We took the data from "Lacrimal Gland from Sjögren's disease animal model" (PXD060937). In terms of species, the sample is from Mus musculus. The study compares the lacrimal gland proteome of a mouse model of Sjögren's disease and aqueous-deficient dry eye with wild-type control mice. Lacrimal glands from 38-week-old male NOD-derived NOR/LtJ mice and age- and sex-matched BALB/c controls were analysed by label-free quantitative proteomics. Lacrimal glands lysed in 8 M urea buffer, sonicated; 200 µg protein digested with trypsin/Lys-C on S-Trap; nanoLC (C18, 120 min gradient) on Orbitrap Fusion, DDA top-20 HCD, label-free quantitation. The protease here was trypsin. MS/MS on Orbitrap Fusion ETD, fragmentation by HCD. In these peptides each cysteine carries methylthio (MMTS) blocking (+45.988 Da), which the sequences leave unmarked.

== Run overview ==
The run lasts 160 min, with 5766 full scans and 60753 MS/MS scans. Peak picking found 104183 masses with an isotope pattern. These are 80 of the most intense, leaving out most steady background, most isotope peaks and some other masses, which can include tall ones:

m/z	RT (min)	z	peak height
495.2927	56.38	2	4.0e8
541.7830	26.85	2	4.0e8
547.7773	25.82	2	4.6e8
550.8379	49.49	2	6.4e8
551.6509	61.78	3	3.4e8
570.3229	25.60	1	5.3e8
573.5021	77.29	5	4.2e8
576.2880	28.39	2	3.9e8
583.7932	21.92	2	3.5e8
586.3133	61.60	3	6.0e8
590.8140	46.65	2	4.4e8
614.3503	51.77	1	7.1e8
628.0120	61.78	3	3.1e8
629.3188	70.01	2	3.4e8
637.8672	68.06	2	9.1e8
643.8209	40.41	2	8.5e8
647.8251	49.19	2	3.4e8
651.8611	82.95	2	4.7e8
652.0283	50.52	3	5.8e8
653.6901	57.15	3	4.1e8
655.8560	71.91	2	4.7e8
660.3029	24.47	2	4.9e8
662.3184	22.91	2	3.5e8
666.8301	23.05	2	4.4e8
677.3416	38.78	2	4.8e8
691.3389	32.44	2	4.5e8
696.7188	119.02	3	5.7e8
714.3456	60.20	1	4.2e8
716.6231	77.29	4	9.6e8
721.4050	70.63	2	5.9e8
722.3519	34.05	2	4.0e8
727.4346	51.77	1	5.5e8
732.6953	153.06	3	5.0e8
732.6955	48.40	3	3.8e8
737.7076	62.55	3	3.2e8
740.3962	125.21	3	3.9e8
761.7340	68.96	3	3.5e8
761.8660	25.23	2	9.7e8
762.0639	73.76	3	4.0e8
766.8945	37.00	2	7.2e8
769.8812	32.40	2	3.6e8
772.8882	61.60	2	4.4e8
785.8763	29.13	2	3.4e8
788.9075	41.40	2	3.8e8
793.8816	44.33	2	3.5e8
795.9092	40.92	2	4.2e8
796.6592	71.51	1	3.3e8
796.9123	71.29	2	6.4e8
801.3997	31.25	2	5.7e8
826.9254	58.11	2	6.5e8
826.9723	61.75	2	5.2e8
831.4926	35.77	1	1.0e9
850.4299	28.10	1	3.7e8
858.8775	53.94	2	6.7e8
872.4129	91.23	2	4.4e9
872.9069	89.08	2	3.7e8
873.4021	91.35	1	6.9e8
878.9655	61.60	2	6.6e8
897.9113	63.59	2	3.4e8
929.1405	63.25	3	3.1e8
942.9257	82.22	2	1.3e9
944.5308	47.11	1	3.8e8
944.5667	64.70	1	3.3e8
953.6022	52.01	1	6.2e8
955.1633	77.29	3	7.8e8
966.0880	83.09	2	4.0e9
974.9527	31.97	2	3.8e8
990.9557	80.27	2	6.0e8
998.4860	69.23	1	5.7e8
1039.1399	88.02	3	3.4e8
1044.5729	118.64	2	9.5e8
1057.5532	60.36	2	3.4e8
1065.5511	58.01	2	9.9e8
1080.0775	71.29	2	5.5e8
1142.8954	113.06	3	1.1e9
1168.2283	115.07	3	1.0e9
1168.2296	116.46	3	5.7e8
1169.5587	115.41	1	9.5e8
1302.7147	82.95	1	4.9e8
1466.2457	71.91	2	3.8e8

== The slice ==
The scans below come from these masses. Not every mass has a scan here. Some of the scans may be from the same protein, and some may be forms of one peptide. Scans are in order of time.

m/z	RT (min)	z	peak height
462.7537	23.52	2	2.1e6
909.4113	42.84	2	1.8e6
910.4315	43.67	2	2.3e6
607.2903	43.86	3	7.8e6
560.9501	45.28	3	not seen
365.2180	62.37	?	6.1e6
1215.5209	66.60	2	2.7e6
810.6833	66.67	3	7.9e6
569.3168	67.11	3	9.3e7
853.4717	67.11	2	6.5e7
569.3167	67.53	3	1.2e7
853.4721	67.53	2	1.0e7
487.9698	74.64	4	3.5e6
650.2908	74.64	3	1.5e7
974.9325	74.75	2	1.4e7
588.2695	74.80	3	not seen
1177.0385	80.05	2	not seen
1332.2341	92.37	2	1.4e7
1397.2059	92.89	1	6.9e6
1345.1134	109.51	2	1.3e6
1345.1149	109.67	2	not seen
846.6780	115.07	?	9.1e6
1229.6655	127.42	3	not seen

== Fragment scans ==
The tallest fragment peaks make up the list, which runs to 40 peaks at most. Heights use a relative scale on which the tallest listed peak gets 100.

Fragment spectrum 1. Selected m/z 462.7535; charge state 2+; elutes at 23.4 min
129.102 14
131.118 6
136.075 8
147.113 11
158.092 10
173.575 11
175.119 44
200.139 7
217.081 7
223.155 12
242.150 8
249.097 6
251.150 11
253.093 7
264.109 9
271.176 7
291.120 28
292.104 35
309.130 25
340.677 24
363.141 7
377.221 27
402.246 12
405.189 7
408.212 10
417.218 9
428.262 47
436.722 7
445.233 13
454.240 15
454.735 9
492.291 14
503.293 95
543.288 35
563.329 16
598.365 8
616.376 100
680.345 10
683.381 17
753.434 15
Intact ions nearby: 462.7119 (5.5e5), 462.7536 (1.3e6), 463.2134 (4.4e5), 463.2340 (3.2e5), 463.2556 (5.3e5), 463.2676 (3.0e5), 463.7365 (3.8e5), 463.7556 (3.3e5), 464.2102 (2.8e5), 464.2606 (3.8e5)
Interpretation: GNHLTNLR (prob. 99%)
Protein: Ferritin light chain 1 (Ftl1, P29391)
Peak assignments:
158.09 y1-NH3
175.12 y1
223.16 internal HL-CO
251.15 internal HL
271.18 y2-NH3
291.12 b3-H2O
292.10 b3-NH3
309.13 b3
377.22 y6++
402.25 y3
405.19 b4-NH3
454.24 precursor-NH3++
503.29 y4
598.37 y5-H2O
616.38 y5
753.43 y6

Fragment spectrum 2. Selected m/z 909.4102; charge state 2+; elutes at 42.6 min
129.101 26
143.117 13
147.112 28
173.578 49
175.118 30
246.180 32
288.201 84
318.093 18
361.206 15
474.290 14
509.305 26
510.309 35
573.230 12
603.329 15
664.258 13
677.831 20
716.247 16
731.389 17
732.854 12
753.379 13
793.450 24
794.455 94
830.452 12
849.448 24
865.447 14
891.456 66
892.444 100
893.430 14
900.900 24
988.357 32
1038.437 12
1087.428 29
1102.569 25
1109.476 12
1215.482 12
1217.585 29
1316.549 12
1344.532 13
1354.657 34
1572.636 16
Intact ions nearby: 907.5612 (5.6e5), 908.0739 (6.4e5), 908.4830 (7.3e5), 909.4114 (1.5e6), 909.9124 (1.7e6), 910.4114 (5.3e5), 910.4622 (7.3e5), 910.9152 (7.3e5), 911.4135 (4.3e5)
Interpretation: CSVQHDSNAVQELDVK (prob. 99%)
Protein: Ig-like domain-containing protein (Q9DCD9)
Peak assignments:
129.10 y1-H2O
147.11 y1
246.18 y2
318.09 b3-H2O
361.21 y3
474.29 y4
603.33 y5
664.26 b12-NH3++
677.83 y12++
716.25 b6
731.39 y6
732.85 y13-H2O++
830.45 y7
900.90 precursor-NH3++
988.36 b9
1087.43 b10
1102.57 y10
1215.48 b11
1217.59 y11
1344.53 b12
1354.66 y12
1572.64 b14

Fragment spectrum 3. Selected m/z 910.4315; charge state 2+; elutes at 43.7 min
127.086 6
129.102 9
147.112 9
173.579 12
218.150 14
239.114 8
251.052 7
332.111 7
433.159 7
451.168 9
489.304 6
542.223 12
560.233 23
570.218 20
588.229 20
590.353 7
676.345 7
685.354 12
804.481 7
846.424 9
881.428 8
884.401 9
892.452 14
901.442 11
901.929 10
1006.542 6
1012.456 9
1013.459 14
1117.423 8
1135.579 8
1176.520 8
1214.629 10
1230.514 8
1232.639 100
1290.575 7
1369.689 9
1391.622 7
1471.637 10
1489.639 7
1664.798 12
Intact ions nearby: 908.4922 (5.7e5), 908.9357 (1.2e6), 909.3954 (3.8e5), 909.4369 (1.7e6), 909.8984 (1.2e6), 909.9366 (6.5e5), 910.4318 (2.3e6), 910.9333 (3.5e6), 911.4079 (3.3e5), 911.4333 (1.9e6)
Interpretation: CTVTHPESDTLTGTIAK (prob. 99%)
Protein: Ig-like domain-containing protein (Q9DCD9)
Peak assignments:
129.10 y1-H2O
147.11 y1
218.15 y2
239.11 internal TH
251.05 b2
332.11 b3-H2O
433.16 b4-H2O
451.17 b4
489.30 y5
560.23 a5
570.22 b5-H2O
588.23 b5
590.35 y6
676.35 y13-H2O++
685.35 y13++
804.48 y8
901.44 precursor-H2O++
901.93 precursor-NH3++
1006.54 y10
1117.42 b10
1135.58 y11
1214.63 y12-H2O
1230.51 b11
1232.64 y12
1369.69 y13
1471.64 b14-H2O
1489.64 b14

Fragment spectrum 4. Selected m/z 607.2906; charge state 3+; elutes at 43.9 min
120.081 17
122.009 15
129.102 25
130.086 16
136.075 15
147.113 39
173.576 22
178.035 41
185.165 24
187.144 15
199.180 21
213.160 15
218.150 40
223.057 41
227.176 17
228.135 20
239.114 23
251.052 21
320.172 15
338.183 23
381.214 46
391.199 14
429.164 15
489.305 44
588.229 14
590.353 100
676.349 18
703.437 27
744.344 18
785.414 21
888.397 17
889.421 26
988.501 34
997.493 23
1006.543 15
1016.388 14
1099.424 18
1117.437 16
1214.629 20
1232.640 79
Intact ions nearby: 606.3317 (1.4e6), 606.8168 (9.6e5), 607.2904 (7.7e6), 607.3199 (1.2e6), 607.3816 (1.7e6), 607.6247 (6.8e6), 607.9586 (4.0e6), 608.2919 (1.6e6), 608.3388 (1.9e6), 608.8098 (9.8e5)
The same neutral mass as scan 3, in a different charge state and at about the same time. Shared peaks include that scan's b5, b10, y1, y2, y5, y6, y10 and y12.
Interpretation: CTVTHPESDTLTGTIAK (prob. 99%)
Protein: Ig-like domain-containing protein (Q9DCD9)
Peak assignments:
122.01 a1
129.10 y1-H2O
130.09 y1-NH3
147.11 y1
218.15 y2
223.06 a2
239.11 internal TH
251.05 b2
320.17 internal VTH-H2O
338.18 internal VTH
429.16 internal PESD
489.31 y5
588.23 b5
590.35 y6
676.35 y13-H2O++
703.44 y7
785.41 y15++
1006.54 y10
1016.39 b9
1099.42 b10-H2O
1117.44 b10
1214.63 y12-H2O
1232.64 y12

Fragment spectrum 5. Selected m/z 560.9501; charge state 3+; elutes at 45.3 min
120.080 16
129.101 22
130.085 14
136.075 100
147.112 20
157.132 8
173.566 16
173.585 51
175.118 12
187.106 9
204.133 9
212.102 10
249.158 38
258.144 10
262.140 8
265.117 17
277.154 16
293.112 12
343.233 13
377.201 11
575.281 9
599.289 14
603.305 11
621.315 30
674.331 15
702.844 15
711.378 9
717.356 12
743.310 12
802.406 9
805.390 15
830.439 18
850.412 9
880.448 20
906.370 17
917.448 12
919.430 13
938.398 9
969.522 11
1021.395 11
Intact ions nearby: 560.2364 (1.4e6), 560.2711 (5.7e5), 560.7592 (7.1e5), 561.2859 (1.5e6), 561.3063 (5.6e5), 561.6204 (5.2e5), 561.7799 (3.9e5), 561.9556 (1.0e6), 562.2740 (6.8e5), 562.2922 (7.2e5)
Interpretation: YLYPNIDKDHAFGK (prob. 99%)
Protein: Signal transducer and activator of transcription 1 (Stat1, P42225)
Peak assignments:
120.08 immonium F
129.10 y1-H2O
130.09 y1-NH3
136.08 immonium Y
147.11 y1
187.11 y2-NH3
204.13 y2
212.10 internal PN
249.16 a2
277.15 b2
621.32 y11++
674.33 y6
702.84 y12++
802.41 y7
917.45 y8

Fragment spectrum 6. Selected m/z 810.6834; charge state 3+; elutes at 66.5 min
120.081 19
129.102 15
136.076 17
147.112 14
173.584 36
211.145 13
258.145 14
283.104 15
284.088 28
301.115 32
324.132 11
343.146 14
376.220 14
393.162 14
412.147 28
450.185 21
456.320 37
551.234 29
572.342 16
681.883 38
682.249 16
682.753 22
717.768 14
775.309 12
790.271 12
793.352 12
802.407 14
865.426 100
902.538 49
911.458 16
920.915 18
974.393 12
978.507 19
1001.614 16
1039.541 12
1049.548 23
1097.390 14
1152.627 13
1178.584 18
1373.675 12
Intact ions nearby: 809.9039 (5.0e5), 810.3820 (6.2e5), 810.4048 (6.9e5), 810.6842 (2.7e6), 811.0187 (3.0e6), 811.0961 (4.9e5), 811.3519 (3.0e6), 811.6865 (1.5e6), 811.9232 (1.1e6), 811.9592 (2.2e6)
Interpretation: QGDQYSCMVGHEALPMNFTQK (prob. 90%)
Protein: Ig-like domain-containing protein (Q9DCD9)
Peak assignments:
120.08 immonium F
129.10 y1-H2O
136.08 immonium Y
147.11 y1
211.15 internal LP
258.15 y2-NH3
283.10 b3-H2O
284.09 b3-NH3
301.12 b3
324.13 internal GHE
343.15 internal PMN
376.22 y3
393.16 internal MNF
412.15 b4-NH3
682.25 b12-H2O++
682.75 b12-H2O++ isotope
717.77 b13-H2O++
865.43 y7
978.51 y8
1049.55 y9
1097.39 b10-H2O
1178.58 y10

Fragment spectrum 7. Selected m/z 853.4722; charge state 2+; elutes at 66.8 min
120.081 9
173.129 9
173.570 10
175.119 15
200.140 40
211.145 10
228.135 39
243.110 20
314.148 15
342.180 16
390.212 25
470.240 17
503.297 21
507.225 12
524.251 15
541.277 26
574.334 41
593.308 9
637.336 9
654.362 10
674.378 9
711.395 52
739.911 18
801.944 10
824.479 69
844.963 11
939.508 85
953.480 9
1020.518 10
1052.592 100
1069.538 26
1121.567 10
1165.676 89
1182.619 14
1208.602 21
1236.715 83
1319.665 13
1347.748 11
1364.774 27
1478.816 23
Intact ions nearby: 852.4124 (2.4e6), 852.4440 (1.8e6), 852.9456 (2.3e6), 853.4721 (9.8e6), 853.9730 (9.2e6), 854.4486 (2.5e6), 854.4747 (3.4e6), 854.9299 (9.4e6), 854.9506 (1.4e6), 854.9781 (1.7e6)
Interpretation: NLNQALLDLHALGSAR (prob. 99%)
Protein: Ferritin light chain 1 (Ftl1, P29391)
Peak assignments:
175.12 y1
200.14 a2
228.14 b2
243.11 internal NQ
314.15 internal NQA
342.18 b3
390.21 y4
470.24 b4
503.30 y5
524.25 b5-NH3
541.28 b5
574.33 y6
637.34 b6-NH3
654.36 b6
674.38 y13-NH3++
711.40 y7
739.91 y14++
824.48 y8
844.96 precursor-NH3++
939.51 y9
1052.59 y10
1165.68 y11
1236.72 y12
1347.75 y13-NH3
1364.77 y13
1478.82 y14

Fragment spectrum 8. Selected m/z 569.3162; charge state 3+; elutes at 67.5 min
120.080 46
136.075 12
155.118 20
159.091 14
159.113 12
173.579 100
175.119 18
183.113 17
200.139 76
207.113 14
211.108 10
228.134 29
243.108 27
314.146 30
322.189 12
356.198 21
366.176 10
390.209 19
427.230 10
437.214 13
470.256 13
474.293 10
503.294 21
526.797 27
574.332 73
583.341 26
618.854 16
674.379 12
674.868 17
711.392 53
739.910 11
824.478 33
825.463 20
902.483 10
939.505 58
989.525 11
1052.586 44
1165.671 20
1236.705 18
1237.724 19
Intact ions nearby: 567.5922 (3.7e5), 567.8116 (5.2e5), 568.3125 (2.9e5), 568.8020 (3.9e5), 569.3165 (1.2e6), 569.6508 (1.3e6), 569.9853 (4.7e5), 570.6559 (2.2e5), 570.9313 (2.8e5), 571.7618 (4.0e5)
Same neutral mass as scan 7, at another charge. Shared peaks include that scan's y6, y7, y8, y9, y10, y11, y12 and y14++.
Interpretation: NLNQALLDLHALGSAR (prob. 99%)
Protein: Ferritin light chain 1 (Ftl1, P29391)
Peak assignments:
175.12 y1
200.14 a2
211.11 b2-NH3
228.13 b2
243.11 internal NQ
314.15 internal NQA
322.19 internal LHA
356.20 y7++
366.18 internal DLH
390.21 y4
427.23 internal LNQA
437.21 internal DLHA
470.26 y9++
503.29 y5
526.80 y10++
574.33 y6
583.34 y11++
618.85 y12++
674.38 y13-NH3++
711.39 y7
739.91 y14++
824.48 y8
939.51 y9
1052.59 y10
1165.67 y11
1236.71 y12

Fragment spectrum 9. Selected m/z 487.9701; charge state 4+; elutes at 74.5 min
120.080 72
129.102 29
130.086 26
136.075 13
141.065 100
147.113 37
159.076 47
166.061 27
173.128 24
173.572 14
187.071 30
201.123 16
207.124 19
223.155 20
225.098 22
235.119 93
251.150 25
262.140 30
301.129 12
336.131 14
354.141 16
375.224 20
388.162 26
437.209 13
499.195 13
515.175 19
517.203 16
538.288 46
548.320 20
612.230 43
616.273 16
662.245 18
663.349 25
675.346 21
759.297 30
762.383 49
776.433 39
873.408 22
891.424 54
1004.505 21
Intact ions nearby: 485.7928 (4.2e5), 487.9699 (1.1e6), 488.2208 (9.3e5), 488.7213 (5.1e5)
Interpretation: ADPHLCDFLESHYLDK (prob. 99%)
Protein: a variant or close relative of Ferritin light chain 1 (Ftl1, P29391)
Peak assignments:
120.08 immonium F
129.10 y1-H2O
130.09 y1-NH3
136.08 immonium Y
147.11 y1
159.08 a2
187.07 b2
207.12 internal PH-CO
223.16 internal HL-CO
225.10 internal SH
235.12 internal PH
251.15 internal HL
262.14 y2
301.13 internal HY
336.13 internal ESH-H2O
354.14 internal ESH
375.22 y3
388.16 internal SHY
437.21 y7-H2O++
515.18 internal HLCD
517.20 internal ESHY
538.29 y4
612.23 internal PHLCD
675.35 y5
759.30 internal PHLCDF
762.38 y6
873.41 y7-H2O
891.42 y7
1004.51 y8

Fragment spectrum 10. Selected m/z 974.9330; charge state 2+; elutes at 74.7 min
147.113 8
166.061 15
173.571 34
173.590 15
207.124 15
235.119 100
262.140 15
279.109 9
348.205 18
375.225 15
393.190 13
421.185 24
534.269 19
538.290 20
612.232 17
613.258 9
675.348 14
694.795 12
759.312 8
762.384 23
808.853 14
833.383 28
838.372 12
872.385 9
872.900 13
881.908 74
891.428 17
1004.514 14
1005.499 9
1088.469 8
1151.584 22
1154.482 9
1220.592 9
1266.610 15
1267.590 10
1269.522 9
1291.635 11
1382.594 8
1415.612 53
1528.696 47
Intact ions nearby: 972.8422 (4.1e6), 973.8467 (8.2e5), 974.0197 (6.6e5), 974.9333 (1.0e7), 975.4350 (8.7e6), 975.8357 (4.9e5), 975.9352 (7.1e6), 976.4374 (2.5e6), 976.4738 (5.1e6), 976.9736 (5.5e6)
Same neutral mass as scan 9, in a different charge state and at about the same time. Shared peaks include scan 9's y1, y2, y3, y4, y5, y6, y7 and y8.
Interpretation: ADPHLCDFLESHYLDK (prob. 99%)
Protein: a variant or close relative of Ferritin light chain 1 (Ftl1, P29391)
Peak assignments:
147.11 y1
207.12 internal PH-CO
235.12 internal PH
262.14 y2
348.21 internal PHL
375.23 y3
393.19 a4
421.19 b4
534.27 b5
538.29 y4
612.23 internal PHLCD
675.35 y5
762.38 y6
833.38 y13++
872.90 y14-H2O++
881.91 y14++
891.43 y7
1004.51 y8
1151.58 y9
1266.61 y10
1415.61 y11
1528.70 y12

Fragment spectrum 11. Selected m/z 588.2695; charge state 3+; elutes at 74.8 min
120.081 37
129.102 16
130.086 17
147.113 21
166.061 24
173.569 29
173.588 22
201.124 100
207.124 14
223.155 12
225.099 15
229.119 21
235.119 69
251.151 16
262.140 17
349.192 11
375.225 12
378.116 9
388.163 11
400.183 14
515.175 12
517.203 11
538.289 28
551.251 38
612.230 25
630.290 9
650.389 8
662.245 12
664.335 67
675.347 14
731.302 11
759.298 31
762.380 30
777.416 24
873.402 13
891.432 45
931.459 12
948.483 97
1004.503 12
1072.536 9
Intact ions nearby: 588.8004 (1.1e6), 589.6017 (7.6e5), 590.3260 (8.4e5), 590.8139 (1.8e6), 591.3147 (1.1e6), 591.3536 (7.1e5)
Against scan 9, the neutral mass is about 186.06 Da lighter. Recurring here: that scan's y1, y2, y3, y4, y5, y6 and y8.
Interpretation: PHLCDFLESHYLDK (prob. 99%)
Protein: Ferritin light chain 1 (Ftl1, P29391)
Peak assignments:
120.08 immonium F
129.10 y1-H2O
130.09 y1-NH3
147.11 y1
207.12 a2
235.12 b2
262.14 y2
375.23 y3
378.12 internal LCD
388.16 internal SHY
515.18 internal HLCD
517.20 internal ESHY
538.29 y4
612.23 b5
675.35 y5
731.30 a6
759.30 b6
762.38 y6
1004.50 y8

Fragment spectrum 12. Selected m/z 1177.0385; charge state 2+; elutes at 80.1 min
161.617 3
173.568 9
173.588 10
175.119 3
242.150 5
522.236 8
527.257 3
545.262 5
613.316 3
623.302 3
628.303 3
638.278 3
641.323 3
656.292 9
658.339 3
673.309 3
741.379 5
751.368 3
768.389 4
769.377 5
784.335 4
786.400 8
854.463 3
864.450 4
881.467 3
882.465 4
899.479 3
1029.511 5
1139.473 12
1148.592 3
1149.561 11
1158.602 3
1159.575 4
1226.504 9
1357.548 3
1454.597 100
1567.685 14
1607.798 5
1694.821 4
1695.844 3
Interpretation: LQTTDNLLPMSPEEFDEMSR (prob. 99%)
Protein: Signal transducer and activator of transcription 1 (Stat1, P42225)
Peak assignments:
175.12 y1
242.15 b2
522.24 y4
656.29 b6-NH3
673.31 b6
768.39 b7-H2O
769.38 b7-NH3
784.34 y6
786.40 b7
881.47 b8-H2O
882.47 b8-NH3
899.48 b8
1139.47 y9
1226.50 y10
1357.55 y11
1454.60 y12
1567.69 y13

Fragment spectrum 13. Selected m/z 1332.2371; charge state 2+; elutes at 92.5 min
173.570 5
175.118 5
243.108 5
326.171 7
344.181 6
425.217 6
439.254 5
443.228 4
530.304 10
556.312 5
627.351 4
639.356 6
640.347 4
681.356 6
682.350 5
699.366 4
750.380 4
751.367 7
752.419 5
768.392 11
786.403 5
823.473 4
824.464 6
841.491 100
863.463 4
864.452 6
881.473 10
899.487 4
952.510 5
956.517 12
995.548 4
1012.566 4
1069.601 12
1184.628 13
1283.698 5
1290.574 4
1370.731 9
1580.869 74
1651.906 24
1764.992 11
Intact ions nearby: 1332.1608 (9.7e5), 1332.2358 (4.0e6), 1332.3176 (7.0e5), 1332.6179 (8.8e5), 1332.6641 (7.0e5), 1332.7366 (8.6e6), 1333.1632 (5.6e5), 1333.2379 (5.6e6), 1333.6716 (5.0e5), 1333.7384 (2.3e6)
Interpretation: EITINQSLLAPLSVDIDPTIQQVR (prob. 99%)
Protein: Keratin, type II cytoskeletal 7 (Krt7, Q9DCV7) (or a close relative)
Peak assignments:
175.12 y1
243.11 internal NQ
326.17 b3-H2O
344.18 b3
439.25 b4-H2O
443.23 internal INQS
530.30 y4
681.36 b6-H2O
682.35 b6-NH3
699.37 b6
768.39 b7-H2O
786.40 b7
823.47 y7-H2O
824.46 y7-NH3
841.49 y7
881.47 b8-H2O
899.49 b8
956.52 y8
995.55 b9-NH3
1012.57 b9
1069.60 y9
1184.63 y10
1283.70 y11
1370.73 y12
1580.87 y14
1651.91 y15
1764.99 y16

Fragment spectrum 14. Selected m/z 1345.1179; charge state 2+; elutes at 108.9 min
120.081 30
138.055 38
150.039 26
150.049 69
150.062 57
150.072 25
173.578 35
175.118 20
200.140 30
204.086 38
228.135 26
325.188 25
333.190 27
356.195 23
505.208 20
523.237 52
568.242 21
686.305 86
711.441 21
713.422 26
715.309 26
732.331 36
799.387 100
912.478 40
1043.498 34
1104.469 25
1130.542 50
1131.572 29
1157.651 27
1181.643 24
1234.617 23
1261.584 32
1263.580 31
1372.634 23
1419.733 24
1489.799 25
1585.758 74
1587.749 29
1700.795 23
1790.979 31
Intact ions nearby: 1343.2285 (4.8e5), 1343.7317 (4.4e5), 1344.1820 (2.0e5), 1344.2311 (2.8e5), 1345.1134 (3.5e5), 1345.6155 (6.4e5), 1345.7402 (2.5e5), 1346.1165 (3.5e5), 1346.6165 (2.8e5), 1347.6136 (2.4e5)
Interpretation: NLQDNFQEDPVQMSMIIYNCLK (prob. 90%)
Protein: Signal transducer and activator of transcription 1 (Stat1, P42225)
Peak assignments:
120.08 immonium F
200.14 a2
228.14 b2
325.19 internal PVQ
356.20 b3
505.21 internal QDNF
523.24 y4
568.24 b5-NH3
686.31 y5
715.31 b6-NH3
732.33 b6
799.39 y6
912.48 y7
1043.50 y8
1104.47 b9
1130.54 y9
1261.58 y10
1372.63 y11-NH3
1585.76 y13
1700.80 y14

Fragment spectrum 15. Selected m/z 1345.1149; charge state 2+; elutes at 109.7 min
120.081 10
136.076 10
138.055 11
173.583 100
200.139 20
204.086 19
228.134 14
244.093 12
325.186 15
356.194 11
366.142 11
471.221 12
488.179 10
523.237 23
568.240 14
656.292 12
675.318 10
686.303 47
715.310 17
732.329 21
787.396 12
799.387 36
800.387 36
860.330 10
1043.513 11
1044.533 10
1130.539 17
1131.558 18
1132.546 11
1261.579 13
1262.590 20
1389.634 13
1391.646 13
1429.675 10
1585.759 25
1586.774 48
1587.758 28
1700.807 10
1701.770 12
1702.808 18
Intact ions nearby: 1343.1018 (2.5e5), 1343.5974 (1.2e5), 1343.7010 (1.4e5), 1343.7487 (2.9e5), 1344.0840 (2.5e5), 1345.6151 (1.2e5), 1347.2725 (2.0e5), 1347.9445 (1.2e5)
Same precursor as scan 14. Recurring here: that scan's y4, y5, y6, y8, y9, y10, y13 and y14.
Interpretation: NLQDNFQEDPVQMSMIIYNCLK (prob. 99%)
Protein: Signal transducer and activator of transcription 1 (Stat1, P42225)
Peak assignments:
120.08 immonium F
136.08 immonium Y
200.14 a2
228.13 b2
244.09 internal QD
325.19 internal PVQ
356.19 b3
471.22 b4
523.24 y4
568.24 b5-NH3
686.30 y5
715.31 b6-NH3
732.33 b6
799.39 y6
800.39 y6 isotope
1043.51 y8
1130.54 y9
1261.58 y10
1389.63 y11
1585.76 y13
1586.77 y13 isotope
1700.81 y14

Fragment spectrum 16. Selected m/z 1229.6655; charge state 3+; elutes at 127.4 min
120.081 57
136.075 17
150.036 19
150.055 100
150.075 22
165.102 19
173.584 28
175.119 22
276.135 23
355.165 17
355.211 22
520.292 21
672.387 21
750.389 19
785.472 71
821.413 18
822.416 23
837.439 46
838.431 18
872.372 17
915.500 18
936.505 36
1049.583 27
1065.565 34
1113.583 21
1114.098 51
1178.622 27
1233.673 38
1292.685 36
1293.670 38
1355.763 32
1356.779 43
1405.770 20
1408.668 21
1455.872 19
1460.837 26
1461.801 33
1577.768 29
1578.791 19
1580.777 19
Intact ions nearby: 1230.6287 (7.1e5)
Interpretation: ITVNTFPPQVHLLPPPSEELALNELVSLTCLVR picked at isotope +1 (prob. 90%)
Protein: Ig-like domain-containing protein (Q9DCD9)
Peak assignments:
120.08 immonium F
175.12 y1
672.39 internal PPQVHL
750.39 y6
837.44 y7
936.51 y8
1049.58 y9
1113.58 y20++
1178.62 y10
1292.69 y11
1405.77 y12
1460.84 b13

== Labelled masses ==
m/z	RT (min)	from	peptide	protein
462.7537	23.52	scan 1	GNHLTNLR	Ftl1
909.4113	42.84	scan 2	CSVQHDSNAVQELDVK	Ig-like domain-containing protein (Q9DCD9)
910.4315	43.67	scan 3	CTVTHPESDTLTGTIAK	Ig-like domain-containing protein (Q9DCD9)
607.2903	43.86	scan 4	CTVTHPESDTLTGTIAK	Ig-like domain-containing protein (Q9DCD9)
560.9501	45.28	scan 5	YLYPNIDKDHAFGK	Stat1
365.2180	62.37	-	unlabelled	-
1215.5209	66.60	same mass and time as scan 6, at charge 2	QGDQYSCMVGHEALPMNFTQK	Ig-like domain-containing protein (Q9DCD9)
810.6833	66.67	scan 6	QGDQYSCMVGHEALPMNFTQK	Ig-like domain-containing protein (Q9DCD9)
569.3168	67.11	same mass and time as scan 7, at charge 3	NLNQALLDLHALGSAR	Ftl1
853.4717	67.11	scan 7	NLNQALLDLHALGSAR	Ftl1
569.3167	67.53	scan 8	NLNQALLDLHALGSAR	Ftl1
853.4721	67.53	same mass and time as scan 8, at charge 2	NLNQALLDLHALGSAR	Ftl1
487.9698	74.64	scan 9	ADPHLCDFLESHYLDK	a variant or close relative of Ftl1
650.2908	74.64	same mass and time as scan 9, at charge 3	ADPHLCDFLESHYLDK	a variant or close relative of Ftl1
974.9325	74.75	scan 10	ADPHLCDFLESHYLDK	a variant or close relative of Ftl1
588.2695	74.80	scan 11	PHLCDFLESHYLDK	Ftl1
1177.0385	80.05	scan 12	LQTTDNLLPMSPEEFDEMSR	Stat1
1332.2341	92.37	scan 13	EITINQSLLAPLSVDIDPTIQQVR	Krt7 (or a close relative)
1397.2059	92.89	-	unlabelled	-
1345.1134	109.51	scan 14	NLQDNFQEDPVQMSMIIYNCLK	Stat1
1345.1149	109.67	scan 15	NLQDNFQEDPVQMSMIIYNCLK	Stat1
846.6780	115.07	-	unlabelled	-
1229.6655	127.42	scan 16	ITVNTFPPQVHLLPPPSEELALNELVSLTCLVR picked at isotope +1	Ig-like domain-containing protein (Q9DCD9)

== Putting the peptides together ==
- Scans 1, 7, 8, 9, 10 and 11: 4 peptides of Ferritin light chain 1 (Ftl1, P29391) or of its close relatives.
- Scans 2, 3, 4, 6 and 16: 4 peptides of Ig-like domain-containing protein (Q9DCD9). These scans cover residues 166-181, 277-326 and 380-400 of its 426 residues.
- Scans 5, 12, 14 and 15: 3 peptides of Signal transducer and activator of transcription 1 (Stat1, P42225). These scans cover residues 89-110, 666-679 and 717-736 of its 749 residues.